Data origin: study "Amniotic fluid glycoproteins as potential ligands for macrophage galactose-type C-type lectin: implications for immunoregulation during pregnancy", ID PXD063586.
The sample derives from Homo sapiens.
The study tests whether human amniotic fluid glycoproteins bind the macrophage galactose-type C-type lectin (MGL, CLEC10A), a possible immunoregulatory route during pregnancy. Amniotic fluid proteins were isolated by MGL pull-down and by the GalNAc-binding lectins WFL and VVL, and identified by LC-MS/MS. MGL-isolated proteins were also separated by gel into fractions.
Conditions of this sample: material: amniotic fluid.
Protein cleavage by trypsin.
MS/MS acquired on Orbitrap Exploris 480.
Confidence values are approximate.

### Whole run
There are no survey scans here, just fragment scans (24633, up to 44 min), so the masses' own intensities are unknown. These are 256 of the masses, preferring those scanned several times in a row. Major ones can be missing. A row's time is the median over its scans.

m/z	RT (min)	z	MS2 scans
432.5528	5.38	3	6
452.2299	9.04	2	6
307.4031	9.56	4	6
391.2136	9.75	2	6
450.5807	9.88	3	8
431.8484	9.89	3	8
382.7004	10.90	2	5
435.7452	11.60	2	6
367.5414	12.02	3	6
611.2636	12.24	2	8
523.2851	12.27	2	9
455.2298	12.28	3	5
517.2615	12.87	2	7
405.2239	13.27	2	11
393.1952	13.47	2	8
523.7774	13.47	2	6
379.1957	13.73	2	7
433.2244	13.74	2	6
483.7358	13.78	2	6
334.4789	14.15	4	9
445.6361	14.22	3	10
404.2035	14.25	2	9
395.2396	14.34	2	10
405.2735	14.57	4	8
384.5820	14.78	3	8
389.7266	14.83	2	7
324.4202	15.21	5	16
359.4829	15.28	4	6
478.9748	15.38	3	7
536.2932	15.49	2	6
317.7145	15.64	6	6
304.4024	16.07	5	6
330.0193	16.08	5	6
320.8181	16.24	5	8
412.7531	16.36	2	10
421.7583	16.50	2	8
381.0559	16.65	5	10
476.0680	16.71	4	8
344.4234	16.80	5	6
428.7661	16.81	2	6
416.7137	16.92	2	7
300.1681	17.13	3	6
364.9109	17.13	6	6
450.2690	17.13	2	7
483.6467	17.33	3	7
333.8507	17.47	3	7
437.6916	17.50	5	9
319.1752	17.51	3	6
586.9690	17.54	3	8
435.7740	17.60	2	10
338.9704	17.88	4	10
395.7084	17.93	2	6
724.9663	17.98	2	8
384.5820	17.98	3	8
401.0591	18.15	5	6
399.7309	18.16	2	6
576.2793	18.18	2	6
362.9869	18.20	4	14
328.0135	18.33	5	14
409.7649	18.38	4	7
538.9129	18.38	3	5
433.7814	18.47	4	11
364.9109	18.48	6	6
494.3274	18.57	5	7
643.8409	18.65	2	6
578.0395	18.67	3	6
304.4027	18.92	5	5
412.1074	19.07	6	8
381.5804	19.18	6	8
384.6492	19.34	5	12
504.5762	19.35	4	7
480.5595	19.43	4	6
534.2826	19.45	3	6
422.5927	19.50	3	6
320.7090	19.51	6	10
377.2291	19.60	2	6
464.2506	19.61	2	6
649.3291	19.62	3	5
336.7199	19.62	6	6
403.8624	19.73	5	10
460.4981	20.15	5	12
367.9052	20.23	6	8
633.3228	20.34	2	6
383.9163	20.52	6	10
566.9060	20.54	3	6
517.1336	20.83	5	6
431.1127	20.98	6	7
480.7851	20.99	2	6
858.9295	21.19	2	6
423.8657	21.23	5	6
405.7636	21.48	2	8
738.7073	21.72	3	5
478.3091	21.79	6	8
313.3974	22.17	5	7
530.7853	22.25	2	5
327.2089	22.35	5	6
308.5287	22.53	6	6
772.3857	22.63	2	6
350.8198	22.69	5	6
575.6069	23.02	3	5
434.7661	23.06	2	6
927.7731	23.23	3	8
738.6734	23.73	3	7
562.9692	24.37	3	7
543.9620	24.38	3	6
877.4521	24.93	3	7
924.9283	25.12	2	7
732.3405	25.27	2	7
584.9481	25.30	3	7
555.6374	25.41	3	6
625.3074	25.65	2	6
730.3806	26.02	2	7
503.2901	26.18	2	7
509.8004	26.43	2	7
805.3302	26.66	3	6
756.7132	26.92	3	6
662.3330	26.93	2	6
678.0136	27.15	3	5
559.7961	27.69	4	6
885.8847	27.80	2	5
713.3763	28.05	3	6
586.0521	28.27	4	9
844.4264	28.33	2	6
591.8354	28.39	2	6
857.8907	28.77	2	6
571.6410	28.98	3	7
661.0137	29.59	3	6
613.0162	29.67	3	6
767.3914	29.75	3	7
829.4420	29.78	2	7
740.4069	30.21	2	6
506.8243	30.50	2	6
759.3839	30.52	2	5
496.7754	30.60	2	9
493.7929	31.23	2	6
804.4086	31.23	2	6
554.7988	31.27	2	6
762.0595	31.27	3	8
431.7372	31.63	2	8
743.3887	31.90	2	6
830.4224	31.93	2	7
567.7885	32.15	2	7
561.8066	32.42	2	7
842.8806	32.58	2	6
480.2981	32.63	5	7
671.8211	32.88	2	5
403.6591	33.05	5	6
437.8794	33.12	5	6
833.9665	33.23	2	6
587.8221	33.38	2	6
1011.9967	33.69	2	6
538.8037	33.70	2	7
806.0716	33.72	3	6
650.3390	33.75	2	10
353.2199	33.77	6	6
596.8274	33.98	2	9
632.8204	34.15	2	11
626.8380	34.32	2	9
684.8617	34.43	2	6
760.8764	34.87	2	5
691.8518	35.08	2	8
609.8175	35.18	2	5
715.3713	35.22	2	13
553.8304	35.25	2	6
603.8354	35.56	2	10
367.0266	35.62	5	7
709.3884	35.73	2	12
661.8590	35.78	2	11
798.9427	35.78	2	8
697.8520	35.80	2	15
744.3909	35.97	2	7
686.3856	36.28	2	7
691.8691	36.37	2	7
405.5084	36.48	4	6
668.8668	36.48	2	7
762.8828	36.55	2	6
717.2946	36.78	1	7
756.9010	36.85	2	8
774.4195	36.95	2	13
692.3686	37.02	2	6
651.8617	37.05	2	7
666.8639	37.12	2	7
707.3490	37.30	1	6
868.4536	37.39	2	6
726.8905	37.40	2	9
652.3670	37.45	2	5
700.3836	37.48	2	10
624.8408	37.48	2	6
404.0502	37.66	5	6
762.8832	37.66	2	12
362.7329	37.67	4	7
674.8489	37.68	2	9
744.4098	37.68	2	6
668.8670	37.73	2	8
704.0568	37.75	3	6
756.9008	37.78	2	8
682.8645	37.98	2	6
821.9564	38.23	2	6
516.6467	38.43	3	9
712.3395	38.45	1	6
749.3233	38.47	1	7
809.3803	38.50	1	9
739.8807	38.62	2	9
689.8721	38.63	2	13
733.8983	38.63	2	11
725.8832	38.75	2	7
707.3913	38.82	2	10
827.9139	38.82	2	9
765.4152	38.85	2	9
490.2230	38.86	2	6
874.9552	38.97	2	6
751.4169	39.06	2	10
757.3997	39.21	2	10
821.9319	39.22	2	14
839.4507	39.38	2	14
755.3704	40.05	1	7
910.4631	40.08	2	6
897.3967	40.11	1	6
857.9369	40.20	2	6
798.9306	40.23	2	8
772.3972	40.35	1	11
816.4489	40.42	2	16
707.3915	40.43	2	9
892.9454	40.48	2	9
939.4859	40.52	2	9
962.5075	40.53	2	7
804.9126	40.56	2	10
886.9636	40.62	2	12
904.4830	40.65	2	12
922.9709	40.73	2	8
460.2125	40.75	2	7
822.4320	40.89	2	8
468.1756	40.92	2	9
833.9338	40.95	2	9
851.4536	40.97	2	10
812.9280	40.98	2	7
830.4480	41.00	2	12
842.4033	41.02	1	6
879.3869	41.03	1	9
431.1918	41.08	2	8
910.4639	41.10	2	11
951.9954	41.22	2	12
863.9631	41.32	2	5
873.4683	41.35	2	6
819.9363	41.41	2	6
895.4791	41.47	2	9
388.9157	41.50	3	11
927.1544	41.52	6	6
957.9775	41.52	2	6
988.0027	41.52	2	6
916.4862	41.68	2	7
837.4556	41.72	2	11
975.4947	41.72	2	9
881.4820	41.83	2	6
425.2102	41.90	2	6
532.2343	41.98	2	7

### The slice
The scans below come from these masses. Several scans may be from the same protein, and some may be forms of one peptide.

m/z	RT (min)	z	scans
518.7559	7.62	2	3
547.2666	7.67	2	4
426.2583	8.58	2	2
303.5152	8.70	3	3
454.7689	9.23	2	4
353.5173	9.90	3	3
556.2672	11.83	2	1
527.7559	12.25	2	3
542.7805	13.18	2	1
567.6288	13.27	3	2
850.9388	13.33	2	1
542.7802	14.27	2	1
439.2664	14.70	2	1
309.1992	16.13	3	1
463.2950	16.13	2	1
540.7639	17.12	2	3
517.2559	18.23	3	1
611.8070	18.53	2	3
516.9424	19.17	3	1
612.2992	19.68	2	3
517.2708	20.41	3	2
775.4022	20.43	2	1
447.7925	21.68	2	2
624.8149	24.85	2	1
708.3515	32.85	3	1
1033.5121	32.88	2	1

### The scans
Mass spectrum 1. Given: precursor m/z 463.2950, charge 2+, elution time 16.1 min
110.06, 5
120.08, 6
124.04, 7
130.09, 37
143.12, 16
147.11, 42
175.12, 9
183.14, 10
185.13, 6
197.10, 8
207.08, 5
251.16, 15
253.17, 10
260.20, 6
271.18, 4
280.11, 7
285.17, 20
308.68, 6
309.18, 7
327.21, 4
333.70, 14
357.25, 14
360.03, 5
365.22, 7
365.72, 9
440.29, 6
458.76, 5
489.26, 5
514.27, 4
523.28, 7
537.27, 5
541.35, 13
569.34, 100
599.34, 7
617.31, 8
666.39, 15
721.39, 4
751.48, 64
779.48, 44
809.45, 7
Leading candidate: [Carbamidomethyl]-LRLEPLK, 45% or other, 55%
Assigned peaks: b4 at 569.34, a6 at 751.48, b6 at 779.48, y1 at 147.11, y1-17 at 130.09, b4^2 at 285.17, a1 at 143.12, b5 at 666.39, y3 at 357.25, b5^2 at 333.70, a4 at 541.35, y2 at 260.20, b3 at 440.29, b2 at 327.21

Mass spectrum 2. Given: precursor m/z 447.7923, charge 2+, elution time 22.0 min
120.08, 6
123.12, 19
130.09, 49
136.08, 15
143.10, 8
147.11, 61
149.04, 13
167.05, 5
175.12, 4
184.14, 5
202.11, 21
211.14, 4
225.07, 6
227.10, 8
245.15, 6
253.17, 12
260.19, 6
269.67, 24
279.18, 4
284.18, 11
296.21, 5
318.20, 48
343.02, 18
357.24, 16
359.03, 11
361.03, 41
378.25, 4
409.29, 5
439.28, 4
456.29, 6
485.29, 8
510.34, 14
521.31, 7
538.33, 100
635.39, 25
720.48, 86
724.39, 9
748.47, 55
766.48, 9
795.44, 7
Leading candidate: [Delta:H(2)C(2)]-LRLEPLK, 80% or other, 20%
Assigned peaks: b4 at 538.33, a6 at 720.48, y1 at 147.11, b6 at 748.47, y1-17 at 130.09, b5^2 at 318.20, b5 at 635.39, b4^2 at 269.67, a4 at 510.34, internal EP at 227.10, b4-17 at 521.31, y2 at 260.19, b2 at 296.21, b3 at 409.29, prec-17^2 at 439.28, internal PL at 211.14, b2-17 at 279.18

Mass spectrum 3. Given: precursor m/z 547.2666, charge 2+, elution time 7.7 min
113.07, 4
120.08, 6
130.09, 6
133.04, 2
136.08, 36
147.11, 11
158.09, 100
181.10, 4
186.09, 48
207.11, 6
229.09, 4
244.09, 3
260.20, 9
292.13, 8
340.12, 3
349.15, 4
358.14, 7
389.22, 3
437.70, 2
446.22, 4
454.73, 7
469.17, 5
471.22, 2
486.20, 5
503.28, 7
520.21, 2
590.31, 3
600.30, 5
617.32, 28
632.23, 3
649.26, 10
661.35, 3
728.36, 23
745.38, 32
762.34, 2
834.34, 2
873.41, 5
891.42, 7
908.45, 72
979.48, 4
Leading candidate: [Carbamidomethyl]-GAYQNNEIK, 85% or other, 15%
Assigned peaks: a2 at 158.09, y7 at 908.45, b2 at 186.09, Y immonium at 136.08, y6 at 745.38, y5 at 617.32, y6-17 at 728.36, y2 at 260.20, internal YQ at 292.13, y7-17 at 891.42, internal NNE at 358.14, y4 at 503.28, y7^2 at 454.73, y1-17 at 130.09, internal QNNE at 486.20, y5-17 at 600.30, y7-17^2 at 446.22, b3 at 349.15, y8 at 979.48, internal NNE-18 at 340.12, internal NE at 244.09, internal NNEI at 471.22, b7 at 834.34, internal YQNN at 520.21

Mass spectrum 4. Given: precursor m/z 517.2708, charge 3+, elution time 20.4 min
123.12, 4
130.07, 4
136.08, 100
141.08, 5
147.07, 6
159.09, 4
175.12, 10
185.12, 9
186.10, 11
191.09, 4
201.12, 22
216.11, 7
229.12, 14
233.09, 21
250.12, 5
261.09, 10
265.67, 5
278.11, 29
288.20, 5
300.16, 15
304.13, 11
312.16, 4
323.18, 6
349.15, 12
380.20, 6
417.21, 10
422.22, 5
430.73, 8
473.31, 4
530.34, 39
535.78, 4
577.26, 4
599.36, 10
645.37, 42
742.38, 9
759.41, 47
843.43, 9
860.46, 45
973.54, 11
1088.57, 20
Leading candidate: YNALDLTNNGK[Carboxymethyl]LR, 70% or other, 30%
Assigned peaks: Y immonium at 136.08, y6 at 759.41, y7 at 860.46, y5 at 645.37, b2 at 278.11, internal LD-28 at 201.12, y9 at 1088.57, internal ALD at 300.16, internal LD at 229.12, b3 at 349.15, y8 at 973.54, b2-17 at 261.09, y1 at 175.12, y6-17 at 742.38, y7-17 at 843.43, y7^2 at 430.73, a2 at 250.12, y2 at 288.20, y7-17^2 at 422.22, y9-18^2 at 535.78, b5 at 577.26

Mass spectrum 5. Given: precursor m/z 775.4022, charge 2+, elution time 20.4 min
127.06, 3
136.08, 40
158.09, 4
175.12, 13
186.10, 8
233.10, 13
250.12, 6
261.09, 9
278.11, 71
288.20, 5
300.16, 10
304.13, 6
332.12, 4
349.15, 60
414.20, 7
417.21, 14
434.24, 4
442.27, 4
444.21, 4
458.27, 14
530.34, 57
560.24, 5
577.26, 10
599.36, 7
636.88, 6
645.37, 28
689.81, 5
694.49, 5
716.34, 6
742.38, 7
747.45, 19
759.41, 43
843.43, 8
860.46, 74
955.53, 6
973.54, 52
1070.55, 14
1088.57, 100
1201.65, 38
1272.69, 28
Leading candidate: YNALDLTNNGK[Carboxymethyl]LR, 70% or other, 30%
Assigned peaks: y9 at 1088.57, y7 at 860.46, b2 at 278.11, b3 at 349.15, y8 at 973.54, y6 at 759.41, Y immonium at 136.08, y10 at 1201.65, y5 at 645.37, y11 at 1272.69, y9-18 at 1070.55, y1 at 175.12, internal ALD at 300.16, b5 at 577.26, b2-17 at 261.09, y7-17 at 843.43, internal NALD at 414.20, y6-17 at 742.38, y8-18 at 955.53, a2 at 250.12, b5-17 at 560.24, y2 at 288.20, internal DLTN at 444.21, b3-17 at 332.12

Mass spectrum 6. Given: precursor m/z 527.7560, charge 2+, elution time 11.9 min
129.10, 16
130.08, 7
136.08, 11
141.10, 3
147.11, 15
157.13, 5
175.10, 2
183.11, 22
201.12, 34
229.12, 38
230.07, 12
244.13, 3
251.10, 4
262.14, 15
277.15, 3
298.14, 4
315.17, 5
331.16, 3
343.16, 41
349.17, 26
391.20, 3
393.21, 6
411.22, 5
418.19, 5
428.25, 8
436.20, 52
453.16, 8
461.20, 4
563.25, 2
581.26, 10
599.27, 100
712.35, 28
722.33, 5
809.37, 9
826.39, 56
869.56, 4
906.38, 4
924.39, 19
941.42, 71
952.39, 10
Leading candidate: LDNIYSSDK, 99%
Assigned peaks: y5 at 599.27, y8 at 941.42, y7 at 826.39, y4 at 436.20, b3 at 343.16, b2 at 229.12, a2 at 201.12, y6 at 712.35, y3 at 349.17, y8-17 at 924.39, y1-18 at 129.10, y2 at 262.14, y1 at 147.11, Y immonium at 136.08, y5-18 at 581.26, y7-17 at 809.37, internal YSSD at 453.16, y4-18 at 418.19, a3 at 315.17, internal YS at 251.10, internal NIY at 391.20, y3-18 at 331.16, y2-18 at 244.13, internal IY at 277.15

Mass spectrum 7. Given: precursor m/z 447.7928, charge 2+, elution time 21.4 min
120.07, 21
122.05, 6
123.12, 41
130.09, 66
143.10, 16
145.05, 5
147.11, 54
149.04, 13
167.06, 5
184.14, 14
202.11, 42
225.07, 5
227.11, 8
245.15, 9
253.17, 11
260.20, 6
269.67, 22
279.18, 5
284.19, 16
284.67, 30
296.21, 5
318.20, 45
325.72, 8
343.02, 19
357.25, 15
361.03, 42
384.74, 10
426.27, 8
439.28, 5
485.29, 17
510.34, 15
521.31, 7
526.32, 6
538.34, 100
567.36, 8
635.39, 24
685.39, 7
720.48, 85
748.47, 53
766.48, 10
Leading candidate: [Delta:H(2)C(2)]-LRLEPLK, 80% or other, 20%
Assigned peaks: b4 at 538.34, a6 at 720.48, y1-17 at 130.09, y1 at 147.11, b6 at 748.47, b5^2 at 318.20, b5 at 635.39, b4^2 at 269.67, a4 at 510.34, y3 at 357.25, b4-17 at 521.31, y2 at 260.20, prec-17^2 at 439.28, b2-17 at 279.18, b2 at 296.21

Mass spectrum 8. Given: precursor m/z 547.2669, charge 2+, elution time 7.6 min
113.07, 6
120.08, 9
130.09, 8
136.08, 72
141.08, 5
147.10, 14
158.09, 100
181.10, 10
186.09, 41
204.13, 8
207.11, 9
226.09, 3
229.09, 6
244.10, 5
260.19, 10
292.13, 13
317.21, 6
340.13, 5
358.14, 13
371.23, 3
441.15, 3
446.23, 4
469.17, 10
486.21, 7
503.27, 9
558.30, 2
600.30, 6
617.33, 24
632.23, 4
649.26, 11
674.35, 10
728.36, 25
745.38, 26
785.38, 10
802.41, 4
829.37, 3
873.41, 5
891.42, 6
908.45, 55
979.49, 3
Leading candidate: none found

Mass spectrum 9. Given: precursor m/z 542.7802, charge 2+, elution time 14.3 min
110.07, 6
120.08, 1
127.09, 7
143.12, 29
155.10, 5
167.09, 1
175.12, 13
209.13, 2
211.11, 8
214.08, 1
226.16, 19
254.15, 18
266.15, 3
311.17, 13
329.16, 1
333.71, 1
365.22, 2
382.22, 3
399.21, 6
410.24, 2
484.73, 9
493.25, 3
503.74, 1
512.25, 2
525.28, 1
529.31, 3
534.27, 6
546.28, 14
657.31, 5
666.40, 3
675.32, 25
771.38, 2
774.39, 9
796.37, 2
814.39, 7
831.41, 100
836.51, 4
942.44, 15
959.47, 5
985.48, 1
Leading candidate: [Delta:H(2)C(2)]-VQGVEFSHR, 85% or other, 15%
Assigned peaks: y7 at 831.41, y5 at 675.32, a2 at 226.16, b2 at 254.15, y8-17 at 942.44, y4 at 546.28, y1 at 175.12, b3 at 311.17, y6 at 774.39, y7-17 at 814.39, prec-17^2 at 534.27, y3 at 399.21, y8 at 959.47, y5-18 at 657.31, b4 at 410.24, F immonium at 120.08, y5-18^2 at 329.16

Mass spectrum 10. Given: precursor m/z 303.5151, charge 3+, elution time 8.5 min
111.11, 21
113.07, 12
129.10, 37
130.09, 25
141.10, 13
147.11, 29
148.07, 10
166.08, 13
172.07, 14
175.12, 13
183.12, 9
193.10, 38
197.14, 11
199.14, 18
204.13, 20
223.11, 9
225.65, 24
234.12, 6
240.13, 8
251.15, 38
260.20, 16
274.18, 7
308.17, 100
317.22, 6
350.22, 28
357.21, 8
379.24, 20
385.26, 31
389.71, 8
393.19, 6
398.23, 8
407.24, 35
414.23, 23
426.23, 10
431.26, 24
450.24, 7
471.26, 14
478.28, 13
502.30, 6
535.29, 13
Leading candidate: LH[Carbamidomethyl]VAGNLK, 50% or [Carbamidomethyl]-LHVAGNLK, 15% or other, 35%
The fragments leave the site open.
Assigned peaks, taking the likeliest candidate: b2 at 308.17, b3 at 407.24, y1-17 at 130.09, y4 at 431.26, y4-17 at 414.23, y2 at 260.20, b4 at 478.28, y7-17^2 at 389.71, y7^2 at 398.23, y3-17 at 357.21, y5 at 502.30

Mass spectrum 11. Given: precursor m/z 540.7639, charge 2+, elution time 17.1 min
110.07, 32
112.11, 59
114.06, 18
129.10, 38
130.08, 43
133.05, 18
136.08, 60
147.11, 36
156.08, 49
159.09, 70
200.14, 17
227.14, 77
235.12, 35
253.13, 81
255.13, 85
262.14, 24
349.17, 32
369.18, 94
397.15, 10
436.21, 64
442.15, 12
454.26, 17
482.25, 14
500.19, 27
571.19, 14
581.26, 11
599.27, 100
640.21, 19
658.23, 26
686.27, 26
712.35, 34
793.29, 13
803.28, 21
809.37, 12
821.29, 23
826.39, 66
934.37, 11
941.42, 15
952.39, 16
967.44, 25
Against scan 6, this peptide measures about 26.02 Da heavier. Recurring here: scan 6's y1, y2, y3, y4, y5, y6, y7 and y8. Shifted by that mass: scan 6's b2 to 255.13, b3 to 369.18.
Leading candidate: [Delta:H(2)C(2)]-LDNIYSSDK, 90%
Assigned peaks: y5 at 599.27, b3 at 369.18, b2 at 255.13, a2 at 227.14, y7 at 826.39, y4 at 436.21, Y immonium at 136.08, a1 at 112.11, y1 at 147.11, y6 at 712.35, y3 at 349.17, y2 at 262.14, y8 at 941.42, y7-17 at 809.37, y5-18 at 581.26

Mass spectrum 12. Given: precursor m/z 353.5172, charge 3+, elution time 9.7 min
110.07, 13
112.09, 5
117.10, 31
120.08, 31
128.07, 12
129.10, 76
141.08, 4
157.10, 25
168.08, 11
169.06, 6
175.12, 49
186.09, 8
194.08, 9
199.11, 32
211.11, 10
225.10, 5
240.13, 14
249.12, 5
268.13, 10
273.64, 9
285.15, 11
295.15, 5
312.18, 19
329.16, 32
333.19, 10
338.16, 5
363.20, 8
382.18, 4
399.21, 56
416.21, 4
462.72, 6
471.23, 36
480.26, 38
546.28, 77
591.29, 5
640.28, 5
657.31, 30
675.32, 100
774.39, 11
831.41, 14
Compared with scan 9, this peptide measures about 26.02 Da lighter. Recurring here: scan 9's y1, y3, y4, y5, y6 and y7.
Leading candidate: VQGVEFSHR, 99%
Assigned peaks: y5 at 675.32, y4 at 546.28, y3 at 399.21, y1 at 175.12, y8-18^2 at 471.23, y5-18^2 at 329.16, F immonium at 120.08, y5-18 at 657.31, y2 at 312.18, y7 at 831.41, H immonium at 110.07, y6 at 774.39, b2-17 at 211.11, b3-17 at 268.13, y4^2 at 273.64, y5^2 at 338.16, internal SH at 225.10, y2-17 at 295.15, y3-17 at 382.18, y7^2 at 416.21

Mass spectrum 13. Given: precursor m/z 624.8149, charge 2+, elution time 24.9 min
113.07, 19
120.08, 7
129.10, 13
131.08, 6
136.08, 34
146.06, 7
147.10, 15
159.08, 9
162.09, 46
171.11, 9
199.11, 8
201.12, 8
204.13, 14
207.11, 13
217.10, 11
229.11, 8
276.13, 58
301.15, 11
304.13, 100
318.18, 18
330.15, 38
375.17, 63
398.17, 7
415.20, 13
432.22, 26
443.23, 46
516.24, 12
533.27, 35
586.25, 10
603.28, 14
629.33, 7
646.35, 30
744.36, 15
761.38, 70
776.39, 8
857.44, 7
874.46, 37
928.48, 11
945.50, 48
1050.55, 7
Leading candidate: [Delta:H(2)C(2)]-YNALDLTNNGK, 90%
Assigned peaks: b2 at 304.13, y7 at 761.38, b3 at 375.17, a2 at 276.13, y9 at 945.50, internal LTNN at 443.23, a1 at 162.09, y8 at 874.46, y5 at 533.27, Y immonium at 136.08, y6 at 646.35, y4 at 432.22, y3 at 318.18, y7-17 at 744.36, b5 at 603.28, y2 at 204.13, y1-18 at 129.10, y4-17 at 415.20, y5-17 at 516.24, y9-17 at 928.48, y3-17 at 301.15, b5-17 at 586.25, y8-17 at 857.44, y6-17 at 629.33

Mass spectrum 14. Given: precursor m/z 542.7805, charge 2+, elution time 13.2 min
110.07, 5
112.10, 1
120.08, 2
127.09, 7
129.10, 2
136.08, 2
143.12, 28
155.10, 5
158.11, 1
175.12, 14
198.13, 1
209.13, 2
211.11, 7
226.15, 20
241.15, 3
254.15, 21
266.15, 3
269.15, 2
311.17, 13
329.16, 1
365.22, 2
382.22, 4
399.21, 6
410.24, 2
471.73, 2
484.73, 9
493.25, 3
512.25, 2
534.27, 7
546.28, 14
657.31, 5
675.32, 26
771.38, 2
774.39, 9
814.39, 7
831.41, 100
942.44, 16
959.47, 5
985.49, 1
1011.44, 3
Same precursor as scan 9. Recurring here: scan 9's b4, y1, y3, y4, y5, y6, y7 and y8.
Leading candidate: [Delta:H(2)C(2)]-VQGVEFSHR, 85% or other, 15%
Assigned peaks: y7 at 831.41, y5 at 675.32, b2 at 254.15, a2 at 226.15, y8-17 at 942.44, y4 at 546.28, y1 at 175.12, b3 at 311.17, y6 at 774.39, y7-17 at 814.39, prec-17^2 at 534.27, y3 at 399.21, y5-18 at 657.31, y8 at 959.47, b4 at 410.24, F immonium at 120.08, y8-17^2 at 471.73, y5-18^2 at 329.16

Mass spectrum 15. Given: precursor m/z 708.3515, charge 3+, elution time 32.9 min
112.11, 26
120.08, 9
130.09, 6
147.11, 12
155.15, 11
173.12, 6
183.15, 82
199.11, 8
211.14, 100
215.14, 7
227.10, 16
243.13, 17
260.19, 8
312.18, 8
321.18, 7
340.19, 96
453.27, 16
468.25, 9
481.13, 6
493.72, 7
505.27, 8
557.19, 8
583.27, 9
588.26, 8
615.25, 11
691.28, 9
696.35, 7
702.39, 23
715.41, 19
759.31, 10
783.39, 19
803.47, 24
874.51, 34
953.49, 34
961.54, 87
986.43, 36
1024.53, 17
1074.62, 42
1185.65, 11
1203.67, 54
Leading candidate: FDH[Carbamidomethyl]TNSLNIAGLSLDFSSK, 35% or [Carbamidomethyl]-FDHTNSLNIAGLSLDFSSK, 20% or FD[Carbamidomethyl]HTNSLNIAGLSLDFSSK, 5% or other, 40%
The fragments leave the site open.
Assigned peaks, taking the likeliest candidate: b8 at 986.43, y9 at 953.49, y7 at 783.39, y10 at 1024.53, y1 at 147.11, b6 at 759.31, y4 at 468.25, F immonium at 120.08, y5 at 583.27, y6 at 696.35, y3 at 321.18, b8^2 at 493.72, y1-17 at 130.09

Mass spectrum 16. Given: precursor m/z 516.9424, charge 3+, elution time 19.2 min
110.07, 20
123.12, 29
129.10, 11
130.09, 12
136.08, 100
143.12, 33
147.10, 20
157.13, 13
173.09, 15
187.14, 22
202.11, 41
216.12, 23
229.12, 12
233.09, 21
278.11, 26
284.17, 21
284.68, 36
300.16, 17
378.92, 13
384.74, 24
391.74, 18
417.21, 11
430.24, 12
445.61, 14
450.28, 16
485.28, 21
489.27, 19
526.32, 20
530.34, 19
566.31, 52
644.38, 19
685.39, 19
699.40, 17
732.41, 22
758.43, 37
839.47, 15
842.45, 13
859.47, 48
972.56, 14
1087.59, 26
Leading candidate: YNALDLTNNGK[Carbamidomethyl]LR, 70% or other, 30%
Assigned peaks: Y immonium at 136.08, y7 at 859.47, y6 at 758.43, b2 at 278.11, y9 at 1087.59, y5 at 644.38, y4 at 530.34, internal ALD at 300.16, y8 at 972.56, y7-17 at 842.45, y7^2 at 430.24

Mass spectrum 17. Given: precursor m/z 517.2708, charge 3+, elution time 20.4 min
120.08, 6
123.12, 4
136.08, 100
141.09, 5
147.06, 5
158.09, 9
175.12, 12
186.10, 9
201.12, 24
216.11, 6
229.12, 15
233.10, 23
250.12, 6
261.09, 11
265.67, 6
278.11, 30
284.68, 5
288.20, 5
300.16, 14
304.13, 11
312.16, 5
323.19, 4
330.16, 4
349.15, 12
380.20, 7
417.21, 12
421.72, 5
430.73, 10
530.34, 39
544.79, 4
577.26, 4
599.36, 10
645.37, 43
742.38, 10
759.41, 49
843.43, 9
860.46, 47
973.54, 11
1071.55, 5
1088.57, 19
Leading candidate: YNALDLTNNGK[Carboxymethyl]LR, 70% or other, 30%
Assigned peaks: Y immonium at 136.08, y6 at 759.41, y7 at 860.46, y5 at 645.37, b2 at 278.11, internal LD-28 at 201.12, y9 at 1088.57, internal LD at 229.12, internal ALD at 300.16, y1 at 175.12, b3 at 349.15, y8 at 973.54, y7^2 at 430.73, y6-17 at 742.38, y1-17 at 158.09, y7-17 at 843.43, a2 at 250.12, y2 at 288.20, y7-18^2 at 421.72, y9-17 at 1071.55, y5^2 at 323.19, y9^2 at 544.79, internal DLT at 330.16, b5 at 577.26

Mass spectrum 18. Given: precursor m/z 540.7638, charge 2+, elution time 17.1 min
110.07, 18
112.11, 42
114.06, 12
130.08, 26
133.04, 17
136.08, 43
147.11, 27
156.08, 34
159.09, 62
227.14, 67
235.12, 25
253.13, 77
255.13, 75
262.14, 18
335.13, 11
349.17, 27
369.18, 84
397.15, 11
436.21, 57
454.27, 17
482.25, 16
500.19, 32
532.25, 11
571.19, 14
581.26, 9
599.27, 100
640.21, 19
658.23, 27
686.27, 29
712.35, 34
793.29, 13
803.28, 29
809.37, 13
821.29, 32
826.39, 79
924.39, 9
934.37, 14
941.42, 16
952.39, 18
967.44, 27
The same precursor as scan 11 and at about the same time. Shared peaks include scan 11's y1, y2, y3, y4, y5, y6, y7 and y8.
Leading candidate: [Delta:H(2)C(2)]-LDNIYSSDK, 90%
Assigned peaks: y5 at 599.27, b3 at 369.18, y7 at 826.39, b2 at 255.13, a2 at 227.14, y4 at 436.21, Y immonium at 136.08, a1 at 112.11, y6 at 712.35, y1 at 147.11, y3 at 349.17, y2 at 262.14, y8 at 941.42, y7-17 at 809.37, prec-17^2 at 532.25, y8-17 at 924.39, y5-18 at 581.26

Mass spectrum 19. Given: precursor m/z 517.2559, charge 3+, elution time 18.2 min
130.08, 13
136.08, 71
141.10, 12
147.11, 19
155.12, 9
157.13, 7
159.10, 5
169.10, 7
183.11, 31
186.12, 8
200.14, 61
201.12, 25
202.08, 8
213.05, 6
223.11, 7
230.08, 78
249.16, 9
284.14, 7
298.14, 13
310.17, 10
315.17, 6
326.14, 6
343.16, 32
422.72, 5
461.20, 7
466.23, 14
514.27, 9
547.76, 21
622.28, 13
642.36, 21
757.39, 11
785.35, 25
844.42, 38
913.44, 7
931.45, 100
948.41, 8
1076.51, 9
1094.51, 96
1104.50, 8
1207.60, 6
Against scan 6, the neutral mass is about 495.25 Da heavier. The peaks in common include that scan's b3 and y1. Moved by the same mass: scan 6's y2 to 757.39 (y5 here), y3 to 844.42 (y6 here), y4 to 931.45 (y7 here), y5 to 1094.51 (y8 here), y6 to 1207.60 (y9 here).
Leading candidate: LDNIYSSDK[Carbamidomethyl]FYK, 65% or other, 35%
Assigned peaks: y7 at 931.45, y8 at 1094.51, internal DN at 230.08, Y immonium at 136.08, y6 at 844.42, b3 at 343.16, y8^2 at 547.76, y4 at 642.36, y1 at 147.11, y7^2 at 466.23, y5 at 757.39, y2 at 310.17, internal DN-28 at 202.08, y7-18 at 913.44, y9 at 1207.60, b3-17 at 326.14, a3 at 315.17, y6^2 at 422.72

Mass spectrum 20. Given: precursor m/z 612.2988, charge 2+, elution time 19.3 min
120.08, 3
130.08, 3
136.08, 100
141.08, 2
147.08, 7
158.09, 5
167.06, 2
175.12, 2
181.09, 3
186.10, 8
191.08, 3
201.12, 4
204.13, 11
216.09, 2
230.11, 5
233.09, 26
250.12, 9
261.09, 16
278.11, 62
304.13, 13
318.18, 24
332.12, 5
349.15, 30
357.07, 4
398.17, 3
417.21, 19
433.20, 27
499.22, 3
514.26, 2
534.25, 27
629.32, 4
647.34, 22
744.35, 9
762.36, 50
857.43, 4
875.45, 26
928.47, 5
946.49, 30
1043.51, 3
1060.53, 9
Leading candidate: YNALDLTN[Deamidated]NGK, 80% or YNALDLTNN[Deamidated]GK, 15%
The fragments leave the site open.
Assigned peaks, taking the likeliest candidate: Y immonium at 136.08, b2 at 278.11, y7 at 762.36, b3 at 349.15, y9 at 946.49, y5 at 534.25, y4 at 433.20, y8 at 875.45, y3 at 318.18, y6 at 647.34, b2-17 at 261.09, y2 at 204.13, y10 at 1060.53, a2 at 250.12, y7-18 at 744.35, b3-17 at 332.12, y9-18 at 928.47, y6-18 at 629.32, y8-18 at 857.43, y10-17 at 1043.51

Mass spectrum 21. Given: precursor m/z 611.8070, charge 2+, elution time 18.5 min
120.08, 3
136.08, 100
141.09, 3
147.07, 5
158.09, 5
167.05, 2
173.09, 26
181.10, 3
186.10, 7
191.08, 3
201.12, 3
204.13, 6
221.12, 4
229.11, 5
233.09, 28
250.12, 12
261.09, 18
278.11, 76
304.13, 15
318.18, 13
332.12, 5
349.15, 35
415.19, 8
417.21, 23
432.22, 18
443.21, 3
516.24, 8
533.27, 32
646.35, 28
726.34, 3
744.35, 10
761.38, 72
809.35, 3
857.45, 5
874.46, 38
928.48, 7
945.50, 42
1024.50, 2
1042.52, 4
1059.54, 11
Against scan 13, this peptide measures about 26.02 Da lighter. The peaks in common include that scan's y2, y3, y4, y5, y6, y7, y8 and y9. Shifted by that mass: that scan's b2 to 278.11, b3 to 349.15.
Leading candidate: YNALDLTNNGK, 99%
Assigned peaks: Y immonium at 136.08, b2 at 278.11, y7 at 761.38, y9 at 945.50, y8 at 874.46, b3 at 349.15, y5 at 533.27, y6 at 646.35, b2-17 at 261.09, y4 at 432.22, y3 at 318.18, a2 at 250.12, y10 at 1059.54, y7-17 at 744.35, y4-17 at 415.19, y5-17 at 516.24, y9-17 at 928.48, y2 at 204.13, b3-17 at 332.12, y10-17 at 1042.52

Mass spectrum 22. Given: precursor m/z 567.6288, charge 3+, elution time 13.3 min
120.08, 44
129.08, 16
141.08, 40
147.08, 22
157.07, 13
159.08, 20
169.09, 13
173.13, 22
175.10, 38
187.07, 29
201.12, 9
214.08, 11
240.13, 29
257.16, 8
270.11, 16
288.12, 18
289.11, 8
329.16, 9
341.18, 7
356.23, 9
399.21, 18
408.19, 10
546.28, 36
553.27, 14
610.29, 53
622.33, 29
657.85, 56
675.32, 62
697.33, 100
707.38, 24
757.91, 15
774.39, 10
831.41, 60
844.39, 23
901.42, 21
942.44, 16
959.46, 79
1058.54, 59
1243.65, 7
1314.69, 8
Against scan 12, this peptide measures about 642.33 Da heavier. Shared peaks include that scan's y3, y4, y5, y6 and y7.
Leading candidate: ADTVAK[Carbamidomethyl]VQGVEFSHR, 90%
Assigned peaks: y5 at 675.32, y7 at 831.41, y9 at 1058.54, y11^2 at 657.85, F immonium at 120.08, y4 at 546.28, y10^2 at 622.33, y12^2 at 707.38, a2 at 159.08, b3 at 288.12, y3 at 399.21, y8-17 at 942.44, y13^2 at 757.91, y6 at 774.39, internal VAK[Carbamidomethyl] at 356.23, y5-18^2 at 329.16, internal AK[Carbamidomethyl] at 257.16, y11 at 1314.69, y10 at 1243.65

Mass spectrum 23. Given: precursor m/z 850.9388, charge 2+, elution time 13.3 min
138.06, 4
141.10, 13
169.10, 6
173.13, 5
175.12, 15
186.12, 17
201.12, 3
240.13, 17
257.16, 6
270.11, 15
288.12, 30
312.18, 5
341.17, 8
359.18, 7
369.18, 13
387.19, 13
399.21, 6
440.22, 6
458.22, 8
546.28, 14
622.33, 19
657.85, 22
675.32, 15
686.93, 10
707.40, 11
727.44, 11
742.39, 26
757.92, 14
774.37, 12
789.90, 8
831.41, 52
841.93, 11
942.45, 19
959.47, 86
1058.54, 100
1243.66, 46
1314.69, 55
Same neutral mass as scan 22, in a different charge state and at about the same time. Recurring here: scan 22's y4, y5, y7, y9, y10, y10^2, y11 and y11^2.
Leading candidate: ADTVAK[Carbamidomethyl]VQGVEFSHR, 90%
Assigned peaks: y9 at 1058.54, y8 at 959.47, y11 at 1314.69, y7 at 831.41, y10 at 1243.66, b3 at 288.12, y11^2 at 657.85, y10^2 at 622.33, y8-17 at 942.45, y1 at 175.12, y5 at 675.32, b3-18 at 270.11, y4 at 546.28, b4-18 at 369.18, b4 at 387.19, prec-18^2 at 841.93, b5 at 458.22, b5-18 at 440.22, y3 at 399.21, y2 at 312.18, internal TV-28 at 173.13, internal TV at 201.12

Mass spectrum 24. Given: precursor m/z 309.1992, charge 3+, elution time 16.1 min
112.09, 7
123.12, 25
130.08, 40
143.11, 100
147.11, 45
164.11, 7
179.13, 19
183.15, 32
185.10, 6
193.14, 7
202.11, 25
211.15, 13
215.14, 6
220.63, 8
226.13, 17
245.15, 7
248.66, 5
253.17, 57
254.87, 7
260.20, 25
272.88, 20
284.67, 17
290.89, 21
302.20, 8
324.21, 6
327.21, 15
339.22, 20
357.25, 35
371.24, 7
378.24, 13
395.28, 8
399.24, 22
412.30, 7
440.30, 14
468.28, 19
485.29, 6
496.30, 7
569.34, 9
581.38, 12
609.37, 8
Leading candidate: [Carbamidomethyl]-LRLEPLK, 85% or other, 15%
Assigned peaks: y1 at 147.11, y3 at 357.25, y2 at 260.20, internal RLE at 399.24, y4-18 at 468.28, y3^2 at 179.13, b2 at 327.21, b3 at 440.30, y6^2 at 378.24, b4 at 569.34, a3 at 412.30, b2^2 at 164.11, R-17 immonium at 112.09

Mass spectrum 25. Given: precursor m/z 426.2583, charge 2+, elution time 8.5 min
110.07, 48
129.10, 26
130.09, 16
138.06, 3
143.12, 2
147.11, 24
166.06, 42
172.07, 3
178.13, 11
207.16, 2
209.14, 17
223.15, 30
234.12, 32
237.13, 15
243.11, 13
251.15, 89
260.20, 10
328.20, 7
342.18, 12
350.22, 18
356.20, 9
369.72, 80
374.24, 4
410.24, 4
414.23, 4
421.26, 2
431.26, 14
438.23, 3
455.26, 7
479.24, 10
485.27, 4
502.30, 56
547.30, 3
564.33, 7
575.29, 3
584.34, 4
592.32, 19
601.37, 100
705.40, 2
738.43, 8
Leading candidate: LHVAGNLK, 99%
Assigned peaks: y6 at 601.37, b2 at 251.15, y7^2 at 369.72, y5 at 502.30, H immonium at 110.07, a2 at 223.15, y1-18 at 129.10, y1 at 147.11, b6 at 592.32, b3 at 350.22, internal HV-28 at 209.14, y1-17 at 130.09, internal HV at 237.13, y4 at 431.26, internal AGN at 243.11, internal VAGN at 342.18, y2 at 260.20, internal AGNL at 356.20, y7 at 738.43, a6 at 564.33, y3 at 374.24, y5-17 at 485.27, y6-17 at 584.34, y4-17 at 414.23, internal GN at 172.07, b6-17 at 575.29, b4 at 421.26, b7 at 705.40

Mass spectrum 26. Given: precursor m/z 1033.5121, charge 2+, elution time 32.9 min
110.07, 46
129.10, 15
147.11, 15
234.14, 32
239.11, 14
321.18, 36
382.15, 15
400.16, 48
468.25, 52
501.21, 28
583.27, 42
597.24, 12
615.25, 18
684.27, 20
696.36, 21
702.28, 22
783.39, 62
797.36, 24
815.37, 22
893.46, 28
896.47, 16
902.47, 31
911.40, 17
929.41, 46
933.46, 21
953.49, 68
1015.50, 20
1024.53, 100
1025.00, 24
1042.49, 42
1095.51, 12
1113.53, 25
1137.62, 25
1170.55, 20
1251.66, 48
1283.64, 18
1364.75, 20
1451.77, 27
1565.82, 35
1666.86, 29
Leading candidate: FDHTNSLNIAGLSLDFSSK, 99%
Assigned peaks: y10 at 1024.53, y9 at 953.49, y7 at 783.39, y4 at 468.25, b3 at 400.16, y12 at 1251.66, b8 at 929.41, H immonium at 110.07, y5 at 583.27, b9 at 1042.49, y3 at 321.18, y15 at 1565.82, y2 at 234.14, y17^2 at 902.47, y16 at 1666.86, b4 at 501.21, y17-18^2 at 893.46, y14 at 1451.77, b10 at 1113.53, y11 at 1137.62, b7-18 at 797.36, prec-17^2 at 1025.00, b7 at 815.37, b6 at 702.28, y6 at 696.36, y13 at 1364.75, b6-18 at 684.27, b11 at 1170.55, b5 at 615.25, b12 at 1283.64, b8-18 at 911.40, y8 at 896.47, y1 at 147.11, b3-18 at 382.15, y1-18 at 129.10, internal HT at 239.11, b10-18 at 1095.51, b5-18 at 597.24

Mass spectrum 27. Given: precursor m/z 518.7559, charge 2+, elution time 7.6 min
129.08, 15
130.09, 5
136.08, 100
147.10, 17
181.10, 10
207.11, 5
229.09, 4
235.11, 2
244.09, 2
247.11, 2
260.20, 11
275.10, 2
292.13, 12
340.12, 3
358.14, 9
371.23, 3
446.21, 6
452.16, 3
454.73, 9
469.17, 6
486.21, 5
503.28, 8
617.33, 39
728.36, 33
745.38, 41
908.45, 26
Compared with scan 3, the neutral mass is about 57.02 Da lighter. The peaks in common include that scan's y2, y4, y5, y6, y7 and y7^2. Moved by the same mass: scan 3's b3 to 292.13.
Leading candidate: GAYQNNEIK, 99%
Assigned peaks: Y immonium at 136.08, y6 at 745.38, y5 at 617.33, y6-17 at 728.36, y7 at 908.45, b3 at 292.13, y2 at 260.20, y7^2 at 454.73, internal NNE at 358.14, y4 at 503.28, y7-17^2 at 446.21, y1-17 at 130.09, internal NN at 229.09, internal NNE-18 at 340.12, y3-18 at 371.23, internal NE at 244.09

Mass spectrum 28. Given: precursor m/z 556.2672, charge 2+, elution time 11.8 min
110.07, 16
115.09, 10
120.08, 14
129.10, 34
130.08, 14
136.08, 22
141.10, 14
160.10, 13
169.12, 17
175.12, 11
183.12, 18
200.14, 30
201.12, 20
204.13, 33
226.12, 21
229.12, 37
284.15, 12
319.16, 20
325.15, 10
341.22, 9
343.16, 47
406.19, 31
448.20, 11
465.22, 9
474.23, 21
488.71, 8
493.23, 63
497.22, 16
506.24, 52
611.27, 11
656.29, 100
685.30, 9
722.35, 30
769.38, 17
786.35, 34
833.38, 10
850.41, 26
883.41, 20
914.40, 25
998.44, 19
Compared with scan 6, this peptide measures about 57.02 Da heavier. Recurring here: that scan's b2 and b3. Moved by the same mass: that scan's y1 to 204.13, y2 to 319.16, y3 to 406.19, y4 to 493.23, y5 to 656.29.
Leading candidate: LDNIYSSDK[Carbamidomethyl], 55% or LDNIYSSD[Carbamidomethyl]K, 20% or other, 25%
The fragments leave the site open.
Assigned peaks, taking the likeliest candidate: y5 at 656.29, y4 at 493.23, b3 at 343.16, b2 at 229.12, y1 at 204.13, y3 at 406.19, Y immonium at 136.08, a2 at 201.12, y2 at 319.16, y7 at 883.41, y8 at 998.44, y6 at 769.38, b3-18 at 325.15

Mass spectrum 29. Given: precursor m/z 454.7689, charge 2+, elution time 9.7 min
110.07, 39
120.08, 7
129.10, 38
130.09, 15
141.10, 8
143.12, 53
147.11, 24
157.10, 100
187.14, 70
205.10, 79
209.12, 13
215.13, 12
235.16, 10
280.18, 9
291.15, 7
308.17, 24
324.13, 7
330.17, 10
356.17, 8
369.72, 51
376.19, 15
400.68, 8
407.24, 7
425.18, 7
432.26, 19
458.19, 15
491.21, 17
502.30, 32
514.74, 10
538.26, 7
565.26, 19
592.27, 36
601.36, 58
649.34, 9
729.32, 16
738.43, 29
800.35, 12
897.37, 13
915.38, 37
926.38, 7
Against scan 25, the neutral mass is about 57.02 Da heavier. Recurring here: scan 25's y1, y5, y6, y7 and y7^2. Moved by the same mass: that scan's b2 to 308.17, b3 to 407.24, b6 to 649.34.
Leading candidate: [Carbamidomethyl]-LHVAGNLK, 80% or other, 20%
Assigned peaks: y6 at 601.36, a1 at 143.12, y7^2 at 369.72, H immonium at 110.07, y5 at 502.30, y7 at 738.43, y1 at 147.11, b2 at 308.17, y1-17 at 130.09, a2 at 280.18, b6 at 649.34, b3 at 407.24

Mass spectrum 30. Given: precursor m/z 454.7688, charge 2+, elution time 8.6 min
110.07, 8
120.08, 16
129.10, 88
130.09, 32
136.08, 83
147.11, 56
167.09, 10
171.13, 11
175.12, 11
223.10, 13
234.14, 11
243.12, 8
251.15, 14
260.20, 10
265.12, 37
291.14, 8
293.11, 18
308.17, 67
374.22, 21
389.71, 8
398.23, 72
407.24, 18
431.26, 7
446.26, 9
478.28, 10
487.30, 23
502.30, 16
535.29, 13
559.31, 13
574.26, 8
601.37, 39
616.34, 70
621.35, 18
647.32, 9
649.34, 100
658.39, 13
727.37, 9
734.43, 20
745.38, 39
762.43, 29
Relative to scan 25, the neutral mass is about 57.02 Da heavier. Recurring here: scan 25's y2, y4, y5 and y6. Moved by the same mass: scan 25's b2 to 308.17, b3 to 407.24, b4 to 478.28, b6 to 649.34, b7 to 762.43.
Leading candidate: LH[Carbamidomethyl]VAGNLK, 75% or other, 25%
Assigned peaks: b6 at 649.34, y1-18 at 129.10, y7^2 at 398.23, b2 at 308.17, y6 at 601.37, y1-17 at 130.09, b7 at 762.43, a7 at 734.43, b3 at 407.24, a6 at 621.35, y5 at 502.30, y2 at 260.20, b4 at 478.28, prec-17^2 at 446.26, y7-17^2 at 389.71, H immonium at 110.07, y4 at 431.26

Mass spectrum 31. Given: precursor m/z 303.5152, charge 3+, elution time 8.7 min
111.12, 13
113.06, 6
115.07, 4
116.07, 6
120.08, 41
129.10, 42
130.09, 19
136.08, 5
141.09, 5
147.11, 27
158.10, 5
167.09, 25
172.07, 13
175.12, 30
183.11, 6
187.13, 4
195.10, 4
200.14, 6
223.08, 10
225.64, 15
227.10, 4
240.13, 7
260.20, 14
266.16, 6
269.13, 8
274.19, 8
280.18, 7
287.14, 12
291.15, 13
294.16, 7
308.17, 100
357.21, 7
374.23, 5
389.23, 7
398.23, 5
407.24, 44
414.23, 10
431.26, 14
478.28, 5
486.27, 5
Against scan 25, this peptide measures about 57.02 Da heavier. Recurring here: scan 25's y1, y2 and y4. Moved by the same mass, divided by the ion's charge: scan 25's b2 to 308.17, b3 to 407.24, b4 to 478.28, y7^2 to 398.23.
Leading candidate: LH[Carbamidomethyl]VAGNLK, 80% or [Carbamidomethyl]-LHVAGNLK, 10%
The fragments leave the site open.
Assigned peaks, taking the likeliest candidate: b2 at 308.17, b3 at 407.24, y1-18 at 129.10, y1 at 147.11, y1-17 at 130.09, y4 at 431.26, y2 at 260.20, internal GN at 172.07, y4-17 at 414.23, y3-17 at 357.21, a2 at 280.18, internal H[Carbamidomethyl]V at 294.16, b3-18 at 389.23, internal H[Carbamidomethyl]V-28 at 266.16, b4 at 478.28, y7^2 at 398.23

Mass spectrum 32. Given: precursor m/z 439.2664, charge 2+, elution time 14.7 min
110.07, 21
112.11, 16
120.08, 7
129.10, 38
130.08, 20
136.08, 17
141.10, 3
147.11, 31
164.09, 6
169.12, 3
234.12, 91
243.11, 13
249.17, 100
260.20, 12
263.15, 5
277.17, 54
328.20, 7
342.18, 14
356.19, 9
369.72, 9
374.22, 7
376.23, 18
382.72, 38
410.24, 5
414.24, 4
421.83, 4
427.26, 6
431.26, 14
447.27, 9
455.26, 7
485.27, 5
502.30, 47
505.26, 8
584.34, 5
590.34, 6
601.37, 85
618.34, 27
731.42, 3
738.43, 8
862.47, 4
Relative to scan 25, this peptide measures about 26.02 Da heavier. Recurring here: scan 25's y1, y2, y4, y5, y6, y7 and y7^2. Moved by the same mass: that scan's b2 to 277.17, b3 to 376.23, b4 to 447.27, b6 to 618.34, b7 to 731.42.
Leading candidate: [Delta:H(2)C(2)]-LHVAGNLK, 90%
Assigned peaks: a2 at 249.17, y6 at 601.37, b2 at 277.17, y5 at 502.30, y1-18 at 129.10, y1 at 147.11, b6 at 618.34, H immonium at 110.07, y1-17 at 130.08, b3 at 376.23, a1 at 112.11, y4 at 431.26, internal VAGN at 342.18, internal AGN at 243.11, y2 at 260.20, y7^2 at 369.72, b4 at 447.27, internal AGNL at 356.19, y7 at 738.43, a6 at 590.34, y5-17 at 485.27, y6-17 at 584.34, y4-17 at 414.24, b7 at 731.42

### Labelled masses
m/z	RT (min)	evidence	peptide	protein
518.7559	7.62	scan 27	GAYQNNEIK	APOB
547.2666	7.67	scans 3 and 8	[Carbamidomethyl]-GAYQNNEIK	APOB
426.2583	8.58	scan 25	LHVAGNLK	APOB
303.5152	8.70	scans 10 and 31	LH[Carbamidomethyl]VAGNLK (site uncertain)	APOB
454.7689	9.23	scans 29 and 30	[Carbamidomethyl]-LHVAGNLK (uncertain)	APOB, if the peptide is right
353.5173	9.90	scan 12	VQGVEFSHR	APOB
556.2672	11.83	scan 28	LDNIYSSDK[Carbamidomethyl] (uncertain)	APOB, if the peptide is right
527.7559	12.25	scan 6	LDNIYSSDK	APOB
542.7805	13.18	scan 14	[Delta:H(2)C(2)]-VQGVEFSHR	APOB
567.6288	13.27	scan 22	ADTVAK[Carbamidomethyl]VQGVEFSHR	APOB
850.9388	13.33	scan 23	ADTVAK[Carbamidomethyl]VQGVEFSHR	APOB
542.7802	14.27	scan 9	[Delta:H(2)C(2)]-VQGVEFSHR	APOB
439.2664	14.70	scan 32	[Delta:H(2)C(2)]-LHVAGNLK	APOB
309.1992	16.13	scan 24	[Carbamidomethyl]-LRLEPLK	APOB
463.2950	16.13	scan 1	[Carbamidomethyl]-LRLEPLK (only a guess)	APOB, if the peptide is right
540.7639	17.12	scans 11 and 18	[Delta:H(2)C(2)]-LDNIYSSDK	APOB
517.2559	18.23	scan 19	LDNIYSSDK[Carbamidomethyl]FYK (uncertain)	APOB, if the peptide is right
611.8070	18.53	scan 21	YNALDLTNNGK	APOB
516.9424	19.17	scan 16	YNALDLTNNGK[Carbamidomethyl]LR (uncertain)	APOB, if the peptide is right
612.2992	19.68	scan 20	YNALDLTN[Deamidated]NGK (site uncertain)	APOB
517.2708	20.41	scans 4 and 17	YNALDLTNNGK[Carboxymethyl]LR (uncertain)	APOB, if the peptide is right
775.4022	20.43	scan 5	YNALDLTNNGK[Carboxymethyl]LR (uncertain)	APOB, if the peptide is right
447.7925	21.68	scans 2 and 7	[Delta:H(2)C(2)]-LRLEPLK (uncertain)	APOB, if the peptide is right
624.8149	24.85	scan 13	[Delta:H(2)C(2)]-YNALDLTNNGK	APOB
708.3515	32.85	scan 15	FDH[Carbamidomethyl]TNSLNIAGLSLDFSSK (only a guess)	APOB, if the peptide is right
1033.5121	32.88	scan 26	FDHTNSLNIAGLSLDFSSK	APOB

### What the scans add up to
- Scans 3, 6, 9, 11, 12, 13, 14, 18, 20, 21, 22, 23, 24, 25, 26, 27, 31 and 32: 8 peptides of Apolipoprotein B-100 (APOB, P04114). These scans cover residues 1751-1778, 1803-1837 and 1853-1867 of its 4563 residues. Scans 1, 2, 4, 5, 7, 10, 15, 16, 17, 19, 28, 29 and 30 may belong here too.